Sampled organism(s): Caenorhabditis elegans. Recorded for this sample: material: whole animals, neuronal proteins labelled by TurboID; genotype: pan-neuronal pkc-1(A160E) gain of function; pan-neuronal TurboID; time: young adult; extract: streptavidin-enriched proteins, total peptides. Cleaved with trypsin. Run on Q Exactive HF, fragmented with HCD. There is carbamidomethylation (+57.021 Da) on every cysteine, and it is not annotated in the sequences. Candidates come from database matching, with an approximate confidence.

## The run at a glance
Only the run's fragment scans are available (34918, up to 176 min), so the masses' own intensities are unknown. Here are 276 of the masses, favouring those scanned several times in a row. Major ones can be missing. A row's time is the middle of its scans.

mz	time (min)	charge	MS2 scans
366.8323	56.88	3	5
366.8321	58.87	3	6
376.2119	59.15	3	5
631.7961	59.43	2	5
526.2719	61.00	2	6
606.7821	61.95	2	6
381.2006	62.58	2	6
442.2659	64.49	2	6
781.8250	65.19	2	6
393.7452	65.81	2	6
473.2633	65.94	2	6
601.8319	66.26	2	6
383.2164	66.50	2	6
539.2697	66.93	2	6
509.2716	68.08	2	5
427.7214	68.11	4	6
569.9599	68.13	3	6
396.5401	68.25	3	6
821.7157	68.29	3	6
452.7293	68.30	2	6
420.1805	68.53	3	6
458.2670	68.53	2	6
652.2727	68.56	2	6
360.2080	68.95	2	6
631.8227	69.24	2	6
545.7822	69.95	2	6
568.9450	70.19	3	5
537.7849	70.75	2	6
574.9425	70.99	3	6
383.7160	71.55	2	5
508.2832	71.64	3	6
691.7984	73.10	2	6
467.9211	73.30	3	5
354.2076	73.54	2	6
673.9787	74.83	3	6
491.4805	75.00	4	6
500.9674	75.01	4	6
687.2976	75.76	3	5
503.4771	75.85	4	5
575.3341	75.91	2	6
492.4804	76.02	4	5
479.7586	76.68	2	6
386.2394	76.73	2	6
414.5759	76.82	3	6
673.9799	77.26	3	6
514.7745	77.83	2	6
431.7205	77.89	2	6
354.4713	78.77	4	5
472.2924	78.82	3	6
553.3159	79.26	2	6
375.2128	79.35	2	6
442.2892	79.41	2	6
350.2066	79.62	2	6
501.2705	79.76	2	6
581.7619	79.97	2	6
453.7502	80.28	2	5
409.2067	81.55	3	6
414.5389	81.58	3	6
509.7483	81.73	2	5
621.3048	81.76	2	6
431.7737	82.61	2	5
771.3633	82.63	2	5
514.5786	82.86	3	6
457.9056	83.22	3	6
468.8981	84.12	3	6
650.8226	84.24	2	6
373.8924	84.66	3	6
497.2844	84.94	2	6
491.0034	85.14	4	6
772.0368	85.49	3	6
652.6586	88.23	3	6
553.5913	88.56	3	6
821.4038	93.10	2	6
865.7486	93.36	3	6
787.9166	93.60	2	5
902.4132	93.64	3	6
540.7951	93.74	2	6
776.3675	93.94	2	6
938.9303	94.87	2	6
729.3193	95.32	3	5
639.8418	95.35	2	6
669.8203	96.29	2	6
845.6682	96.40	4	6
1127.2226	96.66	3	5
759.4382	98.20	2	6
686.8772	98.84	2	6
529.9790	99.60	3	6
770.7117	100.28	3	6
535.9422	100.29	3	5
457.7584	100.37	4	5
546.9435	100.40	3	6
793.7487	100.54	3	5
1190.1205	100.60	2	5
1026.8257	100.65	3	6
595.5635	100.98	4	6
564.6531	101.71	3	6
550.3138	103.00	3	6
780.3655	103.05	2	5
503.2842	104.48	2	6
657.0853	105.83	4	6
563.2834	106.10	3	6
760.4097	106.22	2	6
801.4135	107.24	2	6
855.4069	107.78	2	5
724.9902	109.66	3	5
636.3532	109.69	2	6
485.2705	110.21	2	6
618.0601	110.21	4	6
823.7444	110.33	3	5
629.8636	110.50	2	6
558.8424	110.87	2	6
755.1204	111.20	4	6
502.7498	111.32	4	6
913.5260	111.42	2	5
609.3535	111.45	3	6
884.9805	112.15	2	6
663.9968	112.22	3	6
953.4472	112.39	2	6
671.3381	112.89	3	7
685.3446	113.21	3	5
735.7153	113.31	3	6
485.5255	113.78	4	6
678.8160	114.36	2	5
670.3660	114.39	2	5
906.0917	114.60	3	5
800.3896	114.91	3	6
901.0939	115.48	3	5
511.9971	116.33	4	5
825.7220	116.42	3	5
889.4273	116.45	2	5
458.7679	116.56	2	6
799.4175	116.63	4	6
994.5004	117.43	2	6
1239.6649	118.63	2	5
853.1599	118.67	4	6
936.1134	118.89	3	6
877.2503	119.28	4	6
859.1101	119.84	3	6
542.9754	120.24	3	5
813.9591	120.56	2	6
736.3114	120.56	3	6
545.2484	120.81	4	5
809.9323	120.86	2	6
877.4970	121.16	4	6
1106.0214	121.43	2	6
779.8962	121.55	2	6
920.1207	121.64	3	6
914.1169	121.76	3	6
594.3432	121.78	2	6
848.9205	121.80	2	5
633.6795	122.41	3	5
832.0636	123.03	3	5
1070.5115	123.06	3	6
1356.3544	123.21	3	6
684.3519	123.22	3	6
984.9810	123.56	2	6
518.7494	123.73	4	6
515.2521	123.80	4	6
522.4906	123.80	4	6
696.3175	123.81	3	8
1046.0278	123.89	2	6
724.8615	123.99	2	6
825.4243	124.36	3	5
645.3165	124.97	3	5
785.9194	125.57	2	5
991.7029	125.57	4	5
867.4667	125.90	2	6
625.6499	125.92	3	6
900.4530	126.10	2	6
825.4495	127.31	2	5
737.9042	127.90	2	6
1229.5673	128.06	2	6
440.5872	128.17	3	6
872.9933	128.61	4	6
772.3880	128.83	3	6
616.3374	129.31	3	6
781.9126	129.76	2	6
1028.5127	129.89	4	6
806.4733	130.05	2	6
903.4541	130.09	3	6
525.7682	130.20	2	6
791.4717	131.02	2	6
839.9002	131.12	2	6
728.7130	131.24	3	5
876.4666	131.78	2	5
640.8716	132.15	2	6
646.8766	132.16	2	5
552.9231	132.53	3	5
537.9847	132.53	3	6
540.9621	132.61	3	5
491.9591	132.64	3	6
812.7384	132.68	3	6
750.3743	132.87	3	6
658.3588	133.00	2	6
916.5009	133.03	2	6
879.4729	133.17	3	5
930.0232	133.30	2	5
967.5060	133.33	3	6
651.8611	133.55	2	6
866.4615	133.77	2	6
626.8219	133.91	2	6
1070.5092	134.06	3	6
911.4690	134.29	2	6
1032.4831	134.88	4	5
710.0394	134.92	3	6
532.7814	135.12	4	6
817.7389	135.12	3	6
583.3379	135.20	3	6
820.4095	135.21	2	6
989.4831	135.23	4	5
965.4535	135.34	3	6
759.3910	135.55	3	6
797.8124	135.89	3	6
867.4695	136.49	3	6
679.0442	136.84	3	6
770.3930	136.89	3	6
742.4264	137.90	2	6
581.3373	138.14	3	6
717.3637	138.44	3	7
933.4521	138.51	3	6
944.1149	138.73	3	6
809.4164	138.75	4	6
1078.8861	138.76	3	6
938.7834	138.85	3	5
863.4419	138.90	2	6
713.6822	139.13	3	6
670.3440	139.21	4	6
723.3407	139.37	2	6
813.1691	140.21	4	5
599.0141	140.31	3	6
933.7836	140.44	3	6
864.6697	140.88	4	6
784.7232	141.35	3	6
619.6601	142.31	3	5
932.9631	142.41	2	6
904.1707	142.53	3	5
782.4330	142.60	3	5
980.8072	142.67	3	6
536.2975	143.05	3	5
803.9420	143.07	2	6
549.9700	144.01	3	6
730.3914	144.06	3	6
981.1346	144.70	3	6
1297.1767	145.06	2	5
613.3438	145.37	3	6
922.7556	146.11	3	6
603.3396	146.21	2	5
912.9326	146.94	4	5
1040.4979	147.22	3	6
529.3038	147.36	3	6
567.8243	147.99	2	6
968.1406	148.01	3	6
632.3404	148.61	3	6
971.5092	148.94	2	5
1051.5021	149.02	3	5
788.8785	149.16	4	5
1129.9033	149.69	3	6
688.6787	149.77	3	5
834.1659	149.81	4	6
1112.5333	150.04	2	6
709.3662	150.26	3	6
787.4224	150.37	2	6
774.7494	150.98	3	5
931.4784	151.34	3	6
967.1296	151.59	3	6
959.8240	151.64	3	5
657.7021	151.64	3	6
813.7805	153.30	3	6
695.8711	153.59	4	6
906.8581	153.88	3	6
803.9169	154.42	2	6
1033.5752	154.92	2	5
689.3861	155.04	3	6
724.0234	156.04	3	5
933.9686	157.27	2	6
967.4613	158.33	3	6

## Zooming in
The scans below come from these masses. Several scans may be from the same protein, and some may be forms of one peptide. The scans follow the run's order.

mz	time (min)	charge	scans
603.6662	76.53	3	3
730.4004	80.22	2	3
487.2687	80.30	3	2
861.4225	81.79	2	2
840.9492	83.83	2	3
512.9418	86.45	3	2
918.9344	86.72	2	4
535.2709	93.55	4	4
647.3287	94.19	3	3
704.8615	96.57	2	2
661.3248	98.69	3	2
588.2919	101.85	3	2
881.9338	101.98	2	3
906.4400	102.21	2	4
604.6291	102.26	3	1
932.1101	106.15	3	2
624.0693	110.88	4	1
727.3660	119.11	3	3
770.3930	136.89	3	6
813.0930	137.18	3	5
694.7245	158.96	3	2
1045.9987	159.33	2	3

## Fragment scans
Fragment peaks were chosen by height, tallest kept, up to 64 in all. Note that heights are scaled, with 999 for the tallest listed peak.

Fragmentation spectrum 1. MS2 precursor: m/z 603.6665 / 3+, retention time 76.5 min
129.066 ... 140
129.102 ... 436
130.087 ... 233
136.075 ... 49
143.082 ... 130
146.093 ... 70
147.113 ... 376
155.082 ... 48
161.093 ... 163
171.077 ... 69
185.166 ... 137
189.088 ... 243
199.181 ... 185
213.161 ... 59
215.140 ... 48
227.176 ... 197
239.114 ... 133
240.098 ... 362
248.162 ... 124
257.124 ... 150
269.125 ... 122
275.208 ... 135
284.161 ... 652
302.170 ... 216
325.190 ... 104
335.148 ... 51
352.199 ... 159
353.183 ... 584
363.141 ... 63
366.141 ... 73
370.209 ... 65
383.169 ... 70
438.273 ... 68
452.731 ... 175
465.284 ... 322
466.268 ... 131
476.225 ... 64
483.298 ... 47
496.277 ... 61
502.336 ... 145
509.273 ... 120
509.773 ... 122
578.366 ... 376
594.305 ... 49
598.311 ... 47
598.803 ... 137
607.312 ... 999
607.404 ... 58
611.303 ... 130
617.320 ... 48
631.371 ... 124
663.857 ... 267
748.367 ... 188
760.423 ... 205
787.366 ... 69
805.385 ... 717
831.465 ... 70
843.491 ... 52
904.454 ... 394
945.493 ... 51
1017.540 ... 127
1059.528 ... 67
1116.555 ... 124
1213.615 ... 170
Ion assignments: y11^2 (607.312), b3-NH3 (353.183), y1-H2O (129.102), y1 (147.113), b5-H2O (578.366), b2-NH3 (240.098), b4-H2O (465.284), y12^2 (663.857), y1-NH3 (130.087), y6 (760.423), int LI (227.176), int LI-CO (199.181), y11 (1213.615), b3-H2O (352.199), b2 (257.124), y4 (502.336), y11-NH3^2 (598.803), y2 (275.208), b2-H2O (239.114), b4-NH3 (466.268), y5 (631.371), y10 (1116.555), int PGN (269.125), int PGNN (383.169), y7 (831.465), y9 (1059.528), b3 (370.209), y8 (945.493), int PG (155.082), b4 (483.298), y11-H2O^2 (598.311)
Peptide call: QQLIIPGNNAEEVQKK [very strong]
Likely interfering peptide: STLVGHDTFTK (2+, m/z 603.31): b2 (189.088), y2 (248.162), b3 (302.170), y4 (496.277), y5 (611.303), y6 (748.367), y7 (805.385), y8 (904.454), y9 (1017.540)

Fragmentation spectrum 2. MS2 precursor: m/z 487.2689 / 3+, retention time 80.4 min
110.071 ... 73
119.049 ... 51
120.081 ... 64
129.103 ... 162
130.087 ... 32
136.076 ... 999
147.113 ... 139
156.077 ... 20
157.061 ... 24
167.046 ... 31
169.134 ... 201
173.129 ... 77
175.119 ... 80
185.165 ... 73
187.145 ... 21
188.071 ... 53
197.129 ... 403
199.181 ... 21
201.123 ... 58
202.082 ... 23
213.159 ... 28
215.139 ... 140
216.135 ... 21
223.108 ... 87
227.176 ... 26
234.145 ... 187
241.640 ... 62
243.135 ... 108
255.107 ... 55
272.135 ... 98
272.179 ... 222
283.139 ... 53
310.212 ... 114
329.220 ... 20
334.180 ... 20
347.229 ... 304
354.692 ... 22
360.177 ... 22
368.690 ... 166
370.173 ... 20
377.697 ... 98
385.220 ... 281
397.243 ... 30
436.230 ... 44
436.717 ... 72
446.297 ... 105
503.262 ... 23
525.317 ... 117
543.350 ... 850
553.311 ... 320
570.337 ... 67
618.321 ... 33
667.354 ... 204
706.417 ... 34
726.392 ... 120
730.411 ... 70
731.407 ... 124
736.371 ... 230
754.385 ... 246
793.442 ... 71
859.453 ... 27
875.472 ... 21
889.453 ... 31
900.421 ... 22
Ion assignments: Imm-Y (136.076), y5 (543.350), int PV (197.129), b5 (553.311), y3 (347.229), b3 (385.220), b7 (754.385), b7-H2O (736.371), y5^2 (272.179), b6 (667.354), int PV-CO (169.134), y2 (234.145), b7-H2O^2 (368.690), y1-H2O (129.103), y4-NH3^2 (215.139), y1 (147.113), a7 (726.392), a5 (525.317), int PVL (310.212), y4 (446.297), b2 (272.135), b7^2 (377.697), int LS-CO (173.129), int VL-CO (185.165), y7 (793.442), b4^2 (241.640), int LS (201.123), b2-NH3 (255.107), int PAN (283.139), y6 (706.417), y1-NH3 (130.087), int PVLS (397.243), int VL (213.159), int NS (202.082), b8-NH3 (900.421), y2-H2O (216.135), b6^2 (334.180), int PANS (370.173), y3-H2O (329.220)
Peptide call: DRLPANSYPVLSK [very strong]

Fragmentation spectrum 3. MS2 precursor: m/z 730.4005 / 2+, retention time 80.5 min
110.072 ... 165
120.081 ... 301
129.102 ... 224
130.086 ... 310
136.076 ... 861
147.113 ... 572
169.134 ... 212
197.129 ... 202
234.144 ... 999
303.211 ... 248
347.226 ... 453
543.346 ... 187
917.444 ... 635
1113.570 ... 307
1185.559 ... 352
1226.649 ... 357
Same neutral mass as scan 2, at another charge and at about the same time. Recurring here: that scan's y1, y2, y3 and y5.
Ion assignments: y2 (234.144), Imm-Y (136.076), b8 (917.444), y1 (147.113), y3 (347.226), b11 (1226.649), y1-NH3 (130.086), b10 (1113.570), y1-H2O (129.102), int PV-CO (169.134), int PV (197.129), y5 (543.346)
Peptide call: DRLPANSYPVLSK [strong]

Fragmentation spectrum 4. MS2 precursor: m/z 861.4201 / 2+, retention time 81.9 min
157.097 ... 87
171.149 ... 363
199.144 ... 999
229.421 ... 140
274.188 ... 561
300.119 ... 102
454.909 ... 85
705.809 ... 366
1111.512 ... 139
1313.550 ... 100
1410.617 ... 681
Ion assignments: b2 (199.144), y12 (1410.617), y2 (274.188), y12^2 (705.809), a2 (171.149), y9 (1111.512), int PSD (300.119), y11 (1313.550)
Peptide call: VVIPSDSEQNTYDVR [strong]

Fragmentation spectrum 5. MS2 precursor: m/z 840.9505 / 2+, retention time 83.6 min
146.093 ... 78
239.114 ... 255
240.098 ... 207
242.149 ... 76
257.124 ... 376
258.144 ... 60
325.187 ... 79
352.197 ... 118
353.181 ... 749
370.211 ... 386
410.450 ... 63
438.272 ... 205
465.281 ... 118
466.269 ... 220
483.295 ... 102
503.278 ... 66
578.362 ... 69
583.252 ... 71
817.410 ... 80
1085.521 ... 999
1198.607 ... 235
Relative to scan 1, the neutral mass is about 128.09 Da lighter. The peaks in common include scan 1's b2, b3 and b4. Shifted by that mass: scan 1's y5 to 503.278 (y4 here), y8 to 817.410 (y7 here), y11 to 1085.521 (y10 here).
Ion assignments: y10 (1085.521), b3-NH3 (353.181), b3 (370.211), b2 (257.124), b2-H2O (239.114), y11 (1198.607), b4-NH3 (466.269), b2-NH3 (240.098), b4-H2O (465.281), b3-H2O (352.197), b4 (483.295), y7 (817.410), int QL (242.149), int PGNNAE (583.252), b5-H2O (578.362), y4 (503.278), y2-NH3 (258.144)
Peptide call: QQLIIPGNNAEEVQK [strong]

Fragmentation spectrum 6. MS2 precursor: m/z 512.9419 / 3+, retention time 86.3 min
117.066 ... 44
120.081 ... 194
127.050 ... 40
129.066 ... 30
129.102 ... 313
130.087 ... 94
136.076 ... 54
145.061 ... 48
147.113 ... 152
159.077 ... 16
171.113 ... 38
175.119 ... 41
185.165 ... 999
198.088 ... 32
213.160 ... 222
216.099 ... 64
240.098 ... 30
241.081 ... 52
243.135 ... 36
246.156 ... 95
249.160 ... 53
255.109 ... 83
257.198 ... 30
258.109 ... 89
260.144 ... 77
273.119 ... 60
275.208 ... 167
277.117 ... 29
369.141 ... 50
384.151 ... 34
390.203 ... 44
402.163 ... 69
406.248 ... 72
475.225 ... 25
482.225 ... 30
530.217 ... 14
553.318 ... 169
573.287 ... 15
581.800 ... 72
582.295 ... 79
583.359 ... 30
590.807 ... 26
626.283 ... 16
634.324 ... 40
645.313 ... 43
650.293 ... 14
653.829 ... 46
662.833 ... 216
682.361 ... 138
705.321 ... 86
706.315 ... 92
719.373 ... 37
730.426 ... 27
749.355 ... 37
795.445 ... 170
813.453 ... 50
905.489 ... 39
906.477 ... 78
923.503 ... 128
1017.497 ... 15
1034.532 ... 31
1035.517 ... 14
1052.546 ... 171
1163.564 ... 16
Ion assignments: a2 (185.165), y1-H2O (129.102), b2 (213.160), y11^2 (662.833), Imm-F (120.081), y8 (1052.546), y6 (795.445), y4 (553.318), y2 (275.208), y1 (147.113), y5 (682.361), y7 (923.503), y1-NH3 (130.087), int QE (258.109), int GSQ-H2O (255.109), y9-NH3^2 (582.295), y7-NH3 (906.477), int MK (260.144), y3 (406.248), y9-H2O^2 (581.800), int GSQE (402.163), int SQ (216.099), int GSQ (273.119), int GS (145.061), y11-H2O^2 (653.829), int LEF (390.203), int GS-CO (117.066), y10^2 (634.324), int GS-H2O (127.050), y7-H2O (905.489), int IG (171.113), y12^2 (719.373), int LE (243.135), int SQ-H2O (198.088), y8-H2O (1034.532), int QE-H2O (240.098), y2-H2O (257.198), int EF (277.117), y9^2 (590.807), y8-NH3 (1035.517)
Peptide call: VIGSQEQLEFMKK [very strong]
Likely interfering peptide: KGVAINFVTENDAR (3+, m/z 511.94): y1 (175.119), y2 (246.156), y4 (475.225), b6 (583.359), y6 (705.321), b7 (730.426)

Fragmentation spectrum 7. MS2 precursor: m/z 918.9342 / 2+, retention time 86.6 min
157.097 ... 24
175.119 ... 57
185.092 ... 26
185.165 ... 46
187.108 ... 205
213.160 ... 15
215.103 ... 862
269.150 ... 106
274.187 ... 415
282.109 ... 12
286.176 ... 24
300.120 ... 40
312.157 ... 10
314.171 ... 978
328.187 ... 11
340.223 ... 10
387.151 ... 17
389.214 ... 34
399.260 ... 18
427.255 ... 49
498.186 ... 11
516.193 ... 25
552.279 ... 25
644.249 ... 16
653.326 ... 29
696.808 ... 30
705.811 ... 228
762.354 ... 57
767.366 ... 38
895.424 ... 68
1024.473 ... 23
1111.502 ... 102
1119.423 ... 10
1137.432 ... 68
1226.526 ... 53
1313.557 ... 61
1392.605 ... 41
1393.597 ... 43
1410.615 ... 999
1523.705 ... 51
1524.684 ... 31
Against scan 4, the neutral mass is about 115.03 Da heavier. The peaks in common include that scan's y2, y9, y11, y12 and y12^2. Shifted by that mass: that scan's b2 to 314.171 (b3 here).
Ion assignments: y12 (1410.615), b3 (314.171), b2 (215.103), y2 (274.187), y12^2 (705.811), a2 (187.108), y9 (1111.502), y7 (895.424), y11 (1313.557), y1 (175.119), y13^2 (762.354), y10 (1226.526), y13 (1523.705), b4 (427.255), int VI-CO (185.165), y12-NH3 (1393.597), y12-H2O (1392.605), int PSD (300.120), y6 (767.366), y3 (389.214), y12-H2O^2 (696.808), y5 (653.326), int PS (185.092), y4 (552.279), int PSDSE (516.193), int PS-CO (157.097), a3 (286.176), y8 (1024.473), a4 (399.260), int PSDS (387.151), int PSDSEQ (644.249), int VI (213.160), int PSD-H2O (282.109)
Peptide call: DVVIPSDSEQNTYDVR [very strong]

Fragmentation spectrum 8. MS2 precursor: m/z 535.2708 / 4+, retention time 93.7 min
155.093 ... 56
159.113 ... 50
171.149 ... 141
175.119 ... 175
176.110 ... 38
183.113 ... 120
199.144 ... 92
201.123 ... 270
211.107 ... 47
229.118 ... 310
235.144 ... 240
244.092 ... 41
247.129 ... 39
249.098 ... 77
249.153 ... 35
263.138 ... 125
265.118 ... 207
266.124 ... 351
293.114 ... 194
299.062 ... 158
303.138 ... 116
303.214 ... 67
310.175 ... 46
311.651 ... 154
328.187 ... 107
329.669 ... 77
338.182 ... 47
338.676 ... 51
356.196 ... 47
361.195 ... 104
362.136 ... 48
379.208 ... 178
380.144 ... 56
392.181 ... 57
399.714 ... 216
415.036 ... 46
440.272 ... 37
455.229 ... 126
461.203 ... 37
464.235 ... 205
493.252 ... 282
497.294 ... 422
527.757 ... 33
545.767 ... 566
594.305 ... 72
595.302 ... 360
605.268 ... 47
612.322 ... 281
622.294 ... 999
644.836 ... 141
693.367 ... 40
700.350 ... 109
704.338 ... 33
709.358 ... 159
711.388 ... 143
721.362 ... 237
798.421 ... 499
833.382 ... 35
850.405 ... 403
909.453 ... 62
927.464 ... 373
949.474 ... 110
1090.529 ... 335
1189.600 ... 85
Ion assignments: b5 (622.294), y9^2 (545.767), y7 (798.421), y4 (497.294), b7 (850.405), y8 (927.464), y10^2 (595.302), b2 (266.124), y9 (1090.529), int EV (229.118), b4 (493.252), y5 (612.322), int EV-CO (201.123), int VY-CO (235.144), b6 (721.362), y7^2 (399.714), int YE-CO (265.118), y8^2 (464.235), int YE (293.114), b3 (379.208), y1 (175.119), y12^2 (709.358), b5^2 (311.651), y6 (711.388), y11^2 (644.836), int VV-CO (171.149), y8-H2O^2 (455.229), int VY (263.138), b5-NH3^2 (303.138), b8 (949.474), y12-H2O^2 (700.350), int VEV (328.187), b3-H2O (361.195), int VV (199.144), y10 (1189.600), b2-NH3 (249.098), y5-H2O (594.305), y2 (303.214), y8-H2O (909.453), int VYE (392.181), int YES (380.144), int YES-H2O (362.136), int EV-H2O (211.107), b5-NH3 (605.268), y6^2 (356.196), int VEV-H2O (310.175), int NE (244.092), a6 (693.367), b4^2 (247.129), y3 (440.272), b7-NH3 (833.382), y4^2 (249.153), b6-NH3 (704.338)
Peptide call: HQINEVEVVYESVDGHKR [very strong]

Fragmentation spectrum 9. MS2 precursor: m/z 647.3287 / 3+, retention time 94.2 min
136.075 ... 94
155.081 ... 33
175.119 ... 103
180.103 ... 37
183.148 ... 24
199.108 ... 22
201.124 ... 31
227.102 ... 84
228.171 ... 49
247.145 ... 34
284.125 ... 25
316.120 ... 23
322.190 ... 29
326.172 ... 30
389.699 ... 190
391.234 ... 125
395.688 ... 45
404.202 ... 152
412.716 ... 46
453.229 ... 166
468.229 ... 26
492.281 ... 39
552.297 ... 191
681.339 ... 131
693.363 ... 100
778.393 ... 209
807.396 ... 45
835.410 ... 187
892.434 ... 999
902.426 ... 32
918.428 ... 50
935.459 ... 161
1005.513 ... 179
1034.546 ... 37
Ion assignments: y8 (892.434), y6 (778.393), y4 (552.297), y6^2 (389.699), y7 (835.410), y9 (1005.513), y3 (453.229), b8 (935.459), b7^2 (404.202), y5 (681.339), b3 (391.234), y1 (175.119), b6 (693.363), Imm-Y (136.075), int PE (227.102), b8-NH3 (918.428), b2 (228.171), b7-NH3^2 (395.688), b7 (807.396), b4 (492.281), int GP (155.081), int PEV (326.172), y2 (322.190), b8^2 (468.229), int GPE (284.125), int PE-CO (199.108)
Peptide call: KVYTSNNQLGGPEVMFR [very strong]

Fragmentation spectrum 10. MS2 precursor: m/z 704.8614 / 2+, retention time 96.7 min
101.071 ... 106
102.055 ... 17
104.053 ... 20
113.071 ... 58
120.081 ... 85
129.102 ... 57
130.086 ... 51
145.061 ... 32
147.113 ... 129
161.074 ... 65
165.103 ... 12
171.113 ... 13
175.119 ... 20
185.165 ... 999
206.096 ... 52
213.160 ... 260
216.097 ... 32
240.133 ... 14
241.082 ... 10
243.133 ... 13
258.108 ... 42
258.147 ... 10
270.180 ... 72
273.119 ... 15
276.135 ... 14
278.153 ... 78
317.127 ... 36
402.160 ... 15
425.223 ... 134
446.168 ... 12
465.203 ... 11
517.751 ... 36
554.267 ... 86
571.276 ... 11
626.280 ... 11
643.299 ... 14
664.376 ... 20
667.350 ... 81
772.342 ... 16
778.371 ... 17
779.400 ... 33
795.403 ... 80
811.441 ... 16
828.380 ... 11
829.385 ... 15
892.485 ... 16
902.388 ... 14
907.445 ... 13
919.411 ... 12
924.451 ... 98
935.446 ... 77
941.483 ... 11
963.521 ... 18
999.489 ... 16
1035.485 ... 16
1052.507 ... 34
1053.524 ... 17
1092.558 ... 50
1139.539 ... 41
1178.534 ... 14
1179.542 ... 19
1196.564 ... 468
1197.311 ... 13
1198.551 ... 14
Compared with scan 6, this peptide measures about 128.10 Da lighter. The peaks in common include that scan's b2 and y1. Shifted by that mass: that scan's y3 to 278.153 (y2 here), y4 to 425.223 (y3 here), y5 to 554.267 (y4 here), y6 to 667.350 (y5 here), y7 to 795.403 (y6 here).
Ion assignments: a2 (185.165), y10 (1196.564), b2 (213.160), y3 (425.223), y1 (147.113), Imm-Q (101.071), y7 (924.451), y4 (554.267), Imm-F (120.081), y5 (667.350), y6 (795.403), y2 (278.153), b3 (270.180), y1-H2O (129.102), y1-NH3 (130.086), int QE (258.108), y9 (1139.539), y8-H2O^2 (517.751), y8 (1052.507), int GS (145.061), int SQ (216.097), Imm-M (104.053), y10-NH3 (1179.542), Imm-E (102.055), y8-NH3 (1035.485), int GSQE (402.160), int GSQ (273.119), int IGS-H2O (240.133), int IG (171.113), int LE (243.133), int IGS (258.147)
Peptide call: VIGSQEQLEFMK [very strong]

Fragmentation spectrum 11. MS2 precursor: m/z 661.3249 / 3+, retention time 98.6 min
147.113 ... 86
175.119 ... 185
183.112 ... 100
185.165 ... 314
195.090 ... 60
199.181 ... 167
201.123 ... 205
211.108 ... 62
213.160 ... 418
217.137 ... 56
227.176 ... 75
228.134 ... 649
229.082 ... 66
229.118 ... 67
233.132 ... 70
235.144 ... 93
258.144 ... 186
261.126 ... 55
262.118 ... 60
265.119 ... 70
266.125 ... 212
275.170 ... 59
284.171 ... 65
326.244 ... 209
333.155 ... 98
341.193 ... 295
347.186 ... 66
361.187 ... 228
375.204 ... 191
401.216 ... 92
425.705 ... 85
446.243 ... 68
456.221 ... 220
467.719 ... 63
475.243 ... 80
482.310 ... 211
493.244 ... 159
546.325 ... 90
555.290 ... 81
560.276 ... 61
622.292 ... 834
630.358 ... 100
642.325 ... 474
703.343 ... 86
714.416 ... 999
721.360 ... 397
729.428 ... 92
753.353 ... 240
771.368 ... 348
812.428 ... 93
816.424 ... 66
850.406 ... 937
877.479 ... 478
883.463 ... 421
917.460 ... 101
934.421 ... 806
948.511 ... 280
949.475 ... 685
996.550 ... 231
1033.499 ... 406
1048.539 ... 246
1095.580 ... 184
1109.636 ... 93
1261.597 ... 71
Compared with scan 8, this peptide measures about 156.10 Da lighter. Shared peaks include that scan's b2, b4, b5, b6, b7 and b8. Moved by the same mass: that scan's y2 to 147.113 (y1 here), y3 to 284.171 (y2 here), y4 to 341.193 (y3 here), y5 to 456.221 (y4 here), y6 to 555.290 (y5 here).
Ion assignments: b7 (850.406), b5 (622.292), y8 (934.421), b8 (949.475), y6 (642.325), y9 (1033.499), b6 (721.360), y7 (771.368), y3 (341.193), b9 (1048.539), y7-H2O (753.353), b6^2 (361.187), y4 (456.221), b2 (266.125), int EV-CO (201.123), b4 (493.244), y1 (147.113), b6-H2O (703.343), b7^2 (425.705), y5 (555.290), b8^2 (475.243), y11 (1261.597), int EV (229.118), y2 (284.171), y8^2 (467.719), int EV-H2O (211.108), int GH (195.090)
Peptide call: HQINEVEVVYESVDGHK [very strong]
Likely interfering peptide: LNFAYPATGLQK (2+, m/z 661.86): b2 (228.134), y2 (275.170), b3 (375.204), b4 (446.243), y5 (546.325), y7 (714.416), y8 (877.479), y9 (948.511), y10 (1095.580)

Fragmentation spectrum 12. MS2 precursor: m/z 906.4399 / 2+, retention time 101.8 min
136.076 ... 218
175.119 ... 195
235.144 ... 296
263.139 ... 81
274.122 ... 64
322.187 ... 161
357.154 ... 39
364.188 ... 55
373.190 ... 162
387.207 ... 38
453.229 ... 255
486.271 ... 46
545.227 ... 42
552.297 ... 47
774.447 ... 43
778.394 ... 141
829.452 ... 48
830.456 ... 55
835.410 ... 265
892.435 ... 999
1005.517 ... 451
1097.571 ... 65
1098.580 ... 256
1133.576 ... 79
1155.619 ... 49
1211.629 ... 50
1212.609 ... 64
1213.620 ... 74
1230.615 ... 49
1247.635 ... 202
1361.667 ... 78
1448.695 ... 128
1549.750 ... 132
Relative to scan 9, the neutral mass is about 128.10 Da lighter. Recurring here: that scan's y1, y2, y3, y4, y6, y7, y8 and y9. Moved by the same mass: that scan's b3 to 263.139 (b2 here), b4 to 364.188 (b3 here).
Ion assignments: y8 (892.435), y9 (1005.517), a2 (235.144), y7 (835.410), y3 (453.229), Imm-Y (136.076), y11 (1247.635), y1 (175.119), y2 (322.187), y6 (778.394), y14 (1549.750), y13 (1448.695), b2 (263.139), y10 (1133.576), y12 (1361.667), b3 (364.188), y4 (552.297), int NNQ (357.154)
Peptide call: VYTSNNQLGGPEVMFR [very strong]

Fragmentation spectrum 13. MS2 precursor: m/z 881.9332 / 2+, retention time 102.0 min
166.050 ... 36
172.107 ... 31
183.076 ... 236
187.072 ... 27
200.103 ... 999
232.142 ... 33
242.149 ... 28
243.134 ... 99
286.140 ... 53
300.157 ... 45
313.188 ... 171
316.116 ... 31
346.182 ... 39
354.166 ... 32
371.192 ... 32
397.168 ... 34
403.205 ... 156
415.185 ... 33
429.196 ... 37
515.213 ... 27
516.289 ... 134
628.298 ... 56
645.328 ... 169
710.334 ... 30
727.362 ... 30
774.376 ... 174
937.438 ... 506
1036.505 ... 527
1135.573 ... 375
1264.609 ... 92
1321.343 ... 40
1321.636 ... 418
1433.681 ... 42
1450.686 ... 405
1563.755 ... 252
Ion assignments: b2 (200.103), y9 (1036.505), y8 (937.438), y12 (1321.636), y13 (1450.686), y10 (1135.573), y14 (1563.755), b2-NH3 (183.076), y7 (774.376), b3 (313.188), y6 (645.328), y4 (403.205), y5 (516.289), int IE (243.134), y11 (1264.609), b6 (628.298), int GEV (286.140), int IEG (300.157), y3 (346.182), int IEGE (429.196), y2 (232.142), int EGEV (415.185), int QIE (371.192), a2 (172.107), int EGE (316.116), b7 (727.362), b7-NH3 (710.334), int QI (242.149), int EG (187.072)
Peptide call: AQIEGEVVYEELGNGR [very strong]

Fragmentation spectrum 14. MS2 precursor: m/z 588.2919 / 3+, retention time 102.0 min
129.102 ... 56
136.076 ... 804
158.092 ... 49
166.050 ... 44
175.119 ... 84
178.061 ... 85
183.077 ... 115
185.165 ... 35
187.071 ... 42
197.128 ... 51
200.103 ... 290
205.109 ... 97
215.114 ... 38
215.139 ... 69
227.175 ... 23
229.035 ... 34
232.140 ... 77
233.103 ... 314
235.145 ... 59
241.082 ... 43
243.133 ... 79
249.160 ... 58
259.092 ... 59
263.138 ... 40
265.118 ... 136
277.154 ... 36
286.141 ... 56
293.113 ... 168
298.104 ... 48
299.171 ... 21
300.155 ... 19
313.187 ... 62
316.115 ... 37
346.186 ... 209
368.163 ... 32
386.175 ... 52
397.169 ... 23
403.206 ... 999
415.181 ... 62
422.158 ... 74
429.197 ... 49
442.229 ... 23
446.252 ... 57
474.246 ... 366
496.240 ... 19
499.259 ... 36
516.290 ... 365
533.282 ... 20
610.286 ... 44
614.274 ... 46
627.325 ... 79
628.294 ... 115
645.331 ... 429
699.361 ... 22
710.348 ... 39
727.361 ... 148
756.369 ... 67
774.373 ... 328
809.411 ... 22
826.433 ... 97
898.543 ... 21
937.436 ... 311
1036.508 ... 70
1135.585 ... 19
Same neutral mass as scan 13, in a different charge state and at about the same time. The peaks in common include scan 13's y3, y4, y5, y6, y7, y8, y9 and y10.
Ion assignments: y4 (403.206), Imm-Y (136.076), y6 (645.331), y5 (516.290), y7 (774.373), y8 (937.436), b2 (200.103), y3 (346.186), int YE (293.113), b7 (727.361), int YE-CO (265.118), b6 (628.294), b2-NH3 (183.077), b8 (826.433), y1 (175.119), y6-H2O (627.325), int IE (243.133), y2 (232.140), int YEE (422.158), y9 (1036.508), int IE-CO (215.139), y7-H2O (756.369), int EGEV (415.181), b3 (313.187), int VY-CO (235.145), int EE (259.092), int GEV (286.141), y4-NH3 (386.175), int IEGE (429.197), y1-NH3 (158.092), int EGE-H2O (298.104), b6-H2O (610.286), int EE-H2O (241.082), int EG (187.071), int VY (263.138), y2-NH3 (215.114), int EGE (316.115), b4 (442.229), b8-NH3 (809.411), y10 (1135.585), int IEG (300.155)
Peptide call: AQIEGEVVYEELGNGR [very strong]

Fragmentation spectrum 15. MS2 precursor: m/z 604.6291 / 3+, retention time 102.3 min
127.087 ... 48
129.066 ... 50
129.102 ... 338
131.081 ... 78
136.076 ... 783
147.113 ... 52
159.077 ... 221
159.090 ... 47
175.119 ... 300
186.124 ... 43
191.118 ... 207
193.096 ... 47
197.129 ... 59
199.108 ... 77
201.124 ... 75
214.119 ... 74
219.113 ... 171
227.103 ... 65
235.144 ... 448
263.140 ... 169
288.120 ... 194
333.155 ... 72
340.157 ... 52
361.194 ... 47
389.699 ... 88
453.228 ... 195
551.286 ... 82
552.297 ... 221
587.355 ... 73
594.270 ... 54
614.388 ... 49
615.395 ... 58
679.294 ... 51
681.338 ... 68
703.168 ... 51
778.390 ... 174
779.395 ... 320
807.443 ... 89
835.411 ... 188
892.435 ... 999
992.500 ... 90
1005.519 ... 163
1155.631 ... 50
Same neutral mass as scan 12, in a different charge state and at about the same time. Recurring here: scan 12's b2, y1, y3, y4, y6, y7, y8 and y9.
Ion assignments: y8 (892.435), Imm-Y (136.076), a2 (235.144), y1 (175.119), y4 (552.297), y3 (453.228), y7 (835.411), y6 (778.390), b2 (263.140), y9 (1005.519), y6^2 (389.699), int PE-CO (199.108), y5 (681.338), int PE (227.103)
Peptide call: VYTSNNQLGGPEVMFR [very strong]

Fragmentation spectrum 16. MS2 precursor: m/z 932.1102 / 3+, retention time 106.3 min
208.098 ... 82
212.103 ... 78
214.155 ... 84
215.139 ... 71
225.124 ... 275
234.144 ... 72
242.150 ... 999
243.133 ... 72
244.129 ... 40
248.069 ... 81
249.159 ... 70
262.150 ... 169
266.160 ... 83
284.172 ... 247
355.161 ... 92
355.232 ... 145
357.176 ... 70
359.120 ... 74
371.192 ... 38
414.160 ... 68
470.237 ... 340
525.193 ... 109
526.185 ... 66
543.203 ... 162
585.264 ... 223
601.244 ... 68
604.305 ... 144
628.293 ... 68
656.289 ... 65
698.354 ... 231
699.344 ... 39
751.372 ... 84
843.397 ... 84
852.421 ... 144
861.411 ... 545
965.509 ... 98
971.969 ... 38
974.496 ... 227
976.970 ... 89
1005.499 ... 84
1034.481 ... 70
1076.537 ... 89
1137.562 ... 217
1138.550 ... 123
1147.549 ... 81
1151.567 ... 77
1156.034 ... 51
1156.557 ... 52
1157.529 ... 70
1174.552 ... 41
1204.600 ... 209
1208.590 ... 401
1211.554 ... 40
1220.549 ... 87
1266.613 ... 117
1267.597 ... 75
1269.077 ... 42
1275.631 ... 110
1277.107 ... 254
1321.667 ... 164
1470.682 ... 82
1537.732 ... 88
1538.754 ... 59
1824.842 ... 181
Ion assignments: b2 (242.150), y7 (861.411), y4 (470.237), b2-NH3 (225.124), y21^2 (1277.107), y2 (284.172), y6 (698.354), y8 (974.496), y5 (585.264), y9 (1137.562), y15 (1824.842), b3 (355.232), y10 (1266.613), int PEQ (355.161), y16^2 (976.970), y20^2 (1220.549), a2 (214.155), y7-H2O (843.397), y2-H2O (266.160), y12 (1470.682), int NED (359.120), int LE (243.133), int LE-CO (215.139), int LEN (357.176), y17^2 (1034.481), y19^2 (1156.034), int DK (244.129), y20-H2O^2 (1211.554), int QLE (371.192)
Peptide call: LQLENEDKPEQGFEYIYIDGEHK [very strong]

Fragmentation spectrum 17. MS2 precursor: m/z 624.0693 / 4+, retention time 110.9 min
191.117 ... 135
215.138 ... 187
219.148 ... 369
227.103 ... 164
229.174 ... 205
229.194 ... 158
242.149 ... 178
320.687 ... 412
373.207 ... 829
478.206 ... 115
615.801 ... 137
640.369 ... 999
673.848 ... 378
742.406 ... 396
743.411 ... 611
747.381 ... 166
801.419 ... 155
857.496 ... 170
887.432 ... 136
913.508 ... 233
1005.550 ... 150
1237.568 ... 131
Ion assignments: y6 (640.369), y3 (373.207), y6^2 (320.687), b12^2 (673.848), b13^2 (747.381), int PE (227.103), b11-NH3^2 (615.801), y8 (887.432)
Peptide call: ANKTFTSNHVFVFISCPGLPEK [weak]

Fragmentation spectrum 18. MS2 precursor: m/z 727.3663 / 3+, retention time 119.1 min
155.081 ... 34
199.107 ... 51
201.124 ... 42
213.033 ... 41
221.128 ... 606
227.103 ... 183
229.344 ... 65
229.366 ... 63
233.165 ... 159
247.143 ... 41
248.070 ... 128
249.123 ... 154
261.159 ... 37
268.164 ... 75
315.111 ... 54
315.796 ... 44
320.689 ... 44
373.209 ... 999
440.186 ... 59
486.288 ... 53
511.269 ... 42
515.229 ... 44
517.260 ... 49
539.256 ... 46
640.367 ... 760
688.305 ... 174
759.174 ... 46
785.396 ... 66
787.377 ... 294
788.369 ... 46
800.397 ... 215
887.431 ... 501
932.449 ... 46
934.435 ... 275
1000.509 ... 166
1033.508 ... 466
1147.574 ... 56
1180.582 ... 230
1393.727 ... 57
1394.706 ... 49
Ion assignments: y3 (373.209), y6 (640.367), a2 (221.128), y8 (887.431), b9 (1033.508), b7 (787.377), b8 (934.435), b10 (1180.582), y7 (800.397), int PE (227.103), b6 (688.305), y9 (1000.509), int FI-CO (233.165), b2 (249.123), int SC (248.070), int PGL (268.164), int TSNH (440.186), y12 (1393.727), y10 (1147.574), int CPG (315.111), y4 (486.288), int PE-CO (199.107), b9^2 (517.260), y6^2 (320.689), int IS (201.124), int VF (247.143), int FI (261.159), int PG (155.081)
Peptide call: TFTSNHVFVFISCPGLPEK [very strong]

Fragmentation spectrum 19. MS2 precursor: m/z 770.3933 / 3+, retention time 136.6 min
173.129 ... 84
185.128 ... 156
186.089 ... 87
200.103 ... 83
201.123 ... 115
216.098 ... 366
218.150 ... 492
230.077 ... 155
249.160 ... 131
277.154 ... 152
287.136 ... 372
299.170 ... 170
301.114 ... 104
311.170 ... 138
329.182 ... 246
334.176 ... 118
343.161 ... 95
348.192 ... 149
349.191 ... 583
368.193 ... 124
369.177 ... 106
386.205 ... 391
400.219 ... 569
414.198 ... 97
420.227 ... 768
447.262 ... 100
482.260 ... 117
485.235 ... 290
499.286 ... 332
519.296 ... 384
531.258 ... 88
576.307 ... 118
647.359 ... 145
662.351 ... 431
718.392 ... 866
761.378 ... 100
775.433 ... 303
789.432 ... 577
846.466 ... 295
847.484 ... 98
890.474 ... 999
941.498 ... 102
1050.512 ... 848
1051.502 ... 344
Ion assignments: y9 (890.474), y7 (718.392), y10 (1050.512), y4 (420.227), y3 (349.191), y8 (789.432), b4 (400.219), y2 (218.150), b6 (662.351), int SQAV (386.205), y5 (519.296), int SQA (287.136), int SQ (216.098), b5 (499.286), b7 (775.433), b8 (846.466), b3 (329.182), int QAV (299.170), int LA (185.128), int DN (230.077), int YL (277.154), int YLA (348.192), y6 (647.359), b3-H2O (311.170), int YL-CO (249.160), int AVY (334.176), b5-NH3 (482.260), b2 (201.123), int DNA (301.114), int AVYL (447.262), int ALDN (414.198), int LDN (343.161), int NA (186.089), a2 (173.129), int QA (200.103)
Peptide call: ISQAVYLALDNACTAAQVAMAK [very strong]

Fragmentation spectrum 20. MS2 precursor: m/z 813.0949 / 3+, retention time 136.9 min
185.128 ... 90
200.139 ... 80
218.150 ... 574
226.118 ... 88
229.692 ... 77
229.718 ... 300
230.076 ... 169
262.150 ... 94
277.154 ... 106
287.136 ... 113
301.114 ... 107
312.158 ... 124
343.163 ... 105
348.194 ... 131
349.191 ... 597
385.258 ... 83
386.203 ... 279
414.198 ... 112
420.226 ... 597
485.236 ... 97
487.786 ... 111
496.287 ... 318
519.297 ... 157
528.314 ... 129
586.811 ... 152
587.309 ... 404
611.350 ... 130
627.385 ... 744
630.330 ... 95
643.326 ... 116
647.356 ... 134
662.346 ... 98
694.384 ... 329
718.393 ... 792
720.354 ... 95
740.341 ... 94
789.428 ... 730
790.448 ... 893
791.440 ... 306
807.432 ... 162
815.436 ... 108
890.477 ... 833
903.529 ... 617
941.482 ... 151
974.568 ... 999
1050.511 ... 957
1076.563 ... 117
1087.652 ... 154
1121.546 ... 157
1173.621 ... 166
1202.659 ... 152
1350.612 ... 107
Against scan 19, the neutral mass is about 128.10 Da heavier. Recurring here: scan 19's y3, y4, y5, y6, y7, y8, y9 and y10. Moved by the same mass: that scan's b4 to 528.314 (b5 here), b5 to 627.385 (b6 here), b6 to 790.448 (b7 here), b7 to 903.529 (b8 here), b8 to 974.568 (b9 here).
Ion assignments: b9 (974.568), y10 (1050.511), b7 (790.448), y9 (890.477), y7 (718.393), b6 (627.385), y8 (789.428), b8 (903.529), y3 (349.191), y4 (420.226), y2 (218.150), b13^2 (694.384), int SQAV (386.203), int DN (230.076), y11 (1121.546), y5 (519.297), b10 (1087.652), y6 (647.356), int YLA (348.194), b5 (528.314), int SQA (287.136), int ALDN (414.198), b9^2 (487.786), y13 (1350.612), int DNA (301.114), int YL (277.154), int LDN (343.163), y6-NH3 (630.330), int LA (185.128), y2-H2O (200.139)
Peptide call: KISQAVYLALDNACTAAQVAMAK [strong]

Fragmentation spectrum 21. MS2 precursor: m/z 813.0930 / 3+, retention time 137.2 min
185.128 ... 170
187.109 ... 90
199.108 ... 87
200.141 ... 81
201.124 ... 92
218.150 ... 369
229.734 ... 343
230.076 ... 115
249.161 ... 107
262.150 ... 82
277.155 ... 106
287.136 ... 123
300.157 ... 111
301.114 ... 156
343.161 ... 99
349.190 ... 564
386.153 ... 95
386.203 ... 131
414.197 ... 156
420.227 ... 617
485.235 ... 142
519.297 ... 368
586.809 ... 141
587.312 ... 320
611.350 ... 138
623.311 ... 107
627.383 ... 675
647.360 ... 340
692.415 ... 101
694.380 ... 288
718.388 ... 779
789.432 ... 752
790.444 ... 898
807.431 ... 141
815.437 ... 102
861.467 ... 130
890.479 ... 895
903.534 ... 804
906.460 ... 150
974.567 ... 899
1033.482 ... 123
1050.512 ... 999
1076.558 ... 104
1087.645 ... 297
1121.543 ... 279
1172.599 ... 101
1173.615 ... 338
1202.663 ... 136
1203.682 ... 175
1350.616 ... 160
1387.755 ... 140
The same precursor as scan 20 and at about the same time. Recurring here: scan 20's y5, y6, y7, y8, y9, y10, y11 and y13.
Ion assignments: y10 (1050.512), b9 (974.567), b7 (790.444), y9 (890.479), b8 (903.534), y7 (718.388), y8 (789.432), b6 (627.383), y4 (420.227), y3 (349.190), y2 (218.150), y5 (519.297), y6 (647.360), b10 (1087.645), b13^2 (694.380), y11 (1121.543), int LA (185.128), y13 (1350.616), int DNA (301.114), int ALDN (414.197), b13 (1387.755), b11 (1202.663), int SQAV (386.203), int SQA (287.136), y10-NH3 (1033.482), int DN (230.076), int ALD (300.157), int YL-CO (249.161), int YL (277.155), int LDN (343.161), y2-NH3 (201.124), y2-H2O (200.141)
Peptide call: KISQAVYLALDNACTAAQVAMAK [very strong]

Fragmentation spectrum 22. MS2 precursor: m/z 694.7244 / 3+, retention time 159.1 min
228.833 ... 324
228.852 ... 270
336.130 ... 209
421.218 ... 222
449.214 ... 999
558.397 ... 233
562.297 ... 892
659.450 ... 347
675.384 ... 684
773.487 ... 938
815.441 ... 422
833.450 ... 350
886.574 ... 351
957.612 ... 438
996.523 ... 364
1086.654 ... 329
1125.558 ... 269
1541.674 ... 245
Ion assignments: b4 (449.214), y7 (773.487), b5 (562.297), b6 (675.384), y9 (957.612), b8-H2O (815.441), b9 (996.523), y8 (886.574), b8 (833.450), y6 (659.450), y10 (1086.654), b10 (1125.558), y5 (558.397), a4 (421.218), b3 (336.130)
Peptide call: [-17.0265]-QSHLILTGYEALNTLLGKK [very strong]

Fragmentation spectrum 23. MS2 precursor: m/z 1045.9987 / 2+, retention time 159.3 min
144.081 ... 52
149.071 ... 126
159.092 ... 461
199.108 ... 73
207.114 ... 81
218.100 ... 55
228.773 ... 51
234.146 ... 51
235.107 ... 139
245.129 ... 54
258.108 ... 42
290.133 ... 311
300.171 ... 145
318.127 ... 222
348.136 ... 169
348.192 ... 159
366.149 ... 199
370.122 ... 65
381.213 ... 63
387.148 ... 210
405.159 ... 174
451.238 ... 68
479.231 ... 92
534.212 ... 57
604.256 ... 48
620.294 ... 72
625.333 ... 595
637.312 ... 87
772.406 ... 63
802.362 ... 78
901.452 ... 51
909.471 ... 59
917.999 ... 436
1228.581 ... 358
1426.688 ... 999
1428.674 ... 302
Ion assignments: y12 (1426.688), y5 (625.333), Imm-W (159.092), y10 (1228.581), a2 (290.133), b2 (318.127), b3-H2O (387.148), int MSF (366.149), b3 (405.159), int MSF-H2O (348.136), int SFL (348.192), int SF (235.107), int MSFL (479.231), int SF-CO (207.114), int PT (199.108), y3 (381.213), y6 (772.406), b4-H2O (534.212), int FP (245.129), y7 (901.452), y2 (234.146)
Peptide call: WMSFLPTPTEEFPFFSK [very strong]

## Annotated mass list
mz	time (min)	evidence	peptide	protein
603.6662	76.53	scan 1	QQLIIPGNNAEEVQKK	pod-2
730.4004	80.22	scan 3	DRLPANSYPVLSK	pod-2
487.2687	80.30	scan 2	DRLPANSYPVLSK	pod-2
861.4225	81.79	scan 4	VVIPSDSEQNTYDVR	pod-2
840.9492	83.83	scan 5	QQLIIPGNNAEEVQK	pod-2
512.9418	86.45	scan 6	VIGSQEQLEFMKK	pod-2
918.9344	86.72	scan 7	DVVIPSDSEQNTYDVR	pod-2
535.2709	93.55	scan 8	HQINEVEVVYESVDGHKR	pod-2
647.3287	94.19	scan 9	KVYTSNNQLGGPEVMFR	pod-2
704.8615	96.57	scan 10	VIGSQEQLEFMK	pod-2
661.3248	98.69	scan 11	HQINEVEVVYESVDGHK	pod-2
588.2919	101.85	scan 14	AQIEGEVVYEELGNGR	pod-2
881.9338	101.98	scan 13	AQIEGEVVYEELGNGR	pod-2
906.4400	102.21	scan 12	VYTSNNQLGGPEVMFR	pod-2
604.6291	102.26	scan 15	VYTSNNQLGGPEVMFR	pod-2
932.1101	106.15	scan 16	LQLENEDKPEQGFEYIYIDGEHK	pod-2
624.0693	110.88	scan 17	ANKTFTSNHVFVFISCPGLPEK (uncertain)	pod-2, if the peptide is right
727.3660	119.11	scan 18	TFTSNHVFVFISCPGLPEK	pod-2
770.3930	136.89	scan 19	ISQAVYLALDNACTAAQVAMAK	pod-2
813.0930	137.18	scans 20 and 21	KISQAVYLALDNACTAAQVAMAK	pod-2
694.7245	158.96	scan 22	[-17.0265]-QSHLILTGYEALNTLLGKK	pod-2
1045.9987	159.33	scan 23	WMSFLPTPTEEFPFFSK	pod-2

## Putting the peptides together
- Scans 1, 2, 3, 4, 5, 6, 7, 8, 9, 10, 11, 12, 13, 14, 15, 16, 18, 19, 20, 21, 22 and 23: 18 peptides of Acetyl-CoA carboxylase (pod-2, H2L0M0). These scans cover residues 1265-1277, 1300-1337, 1344-1375, 1391-1408, 1606-1644, 1709-1743, 1764-1780 and 1789-1804 of its 2165 residues. Scan 17 may belong here too.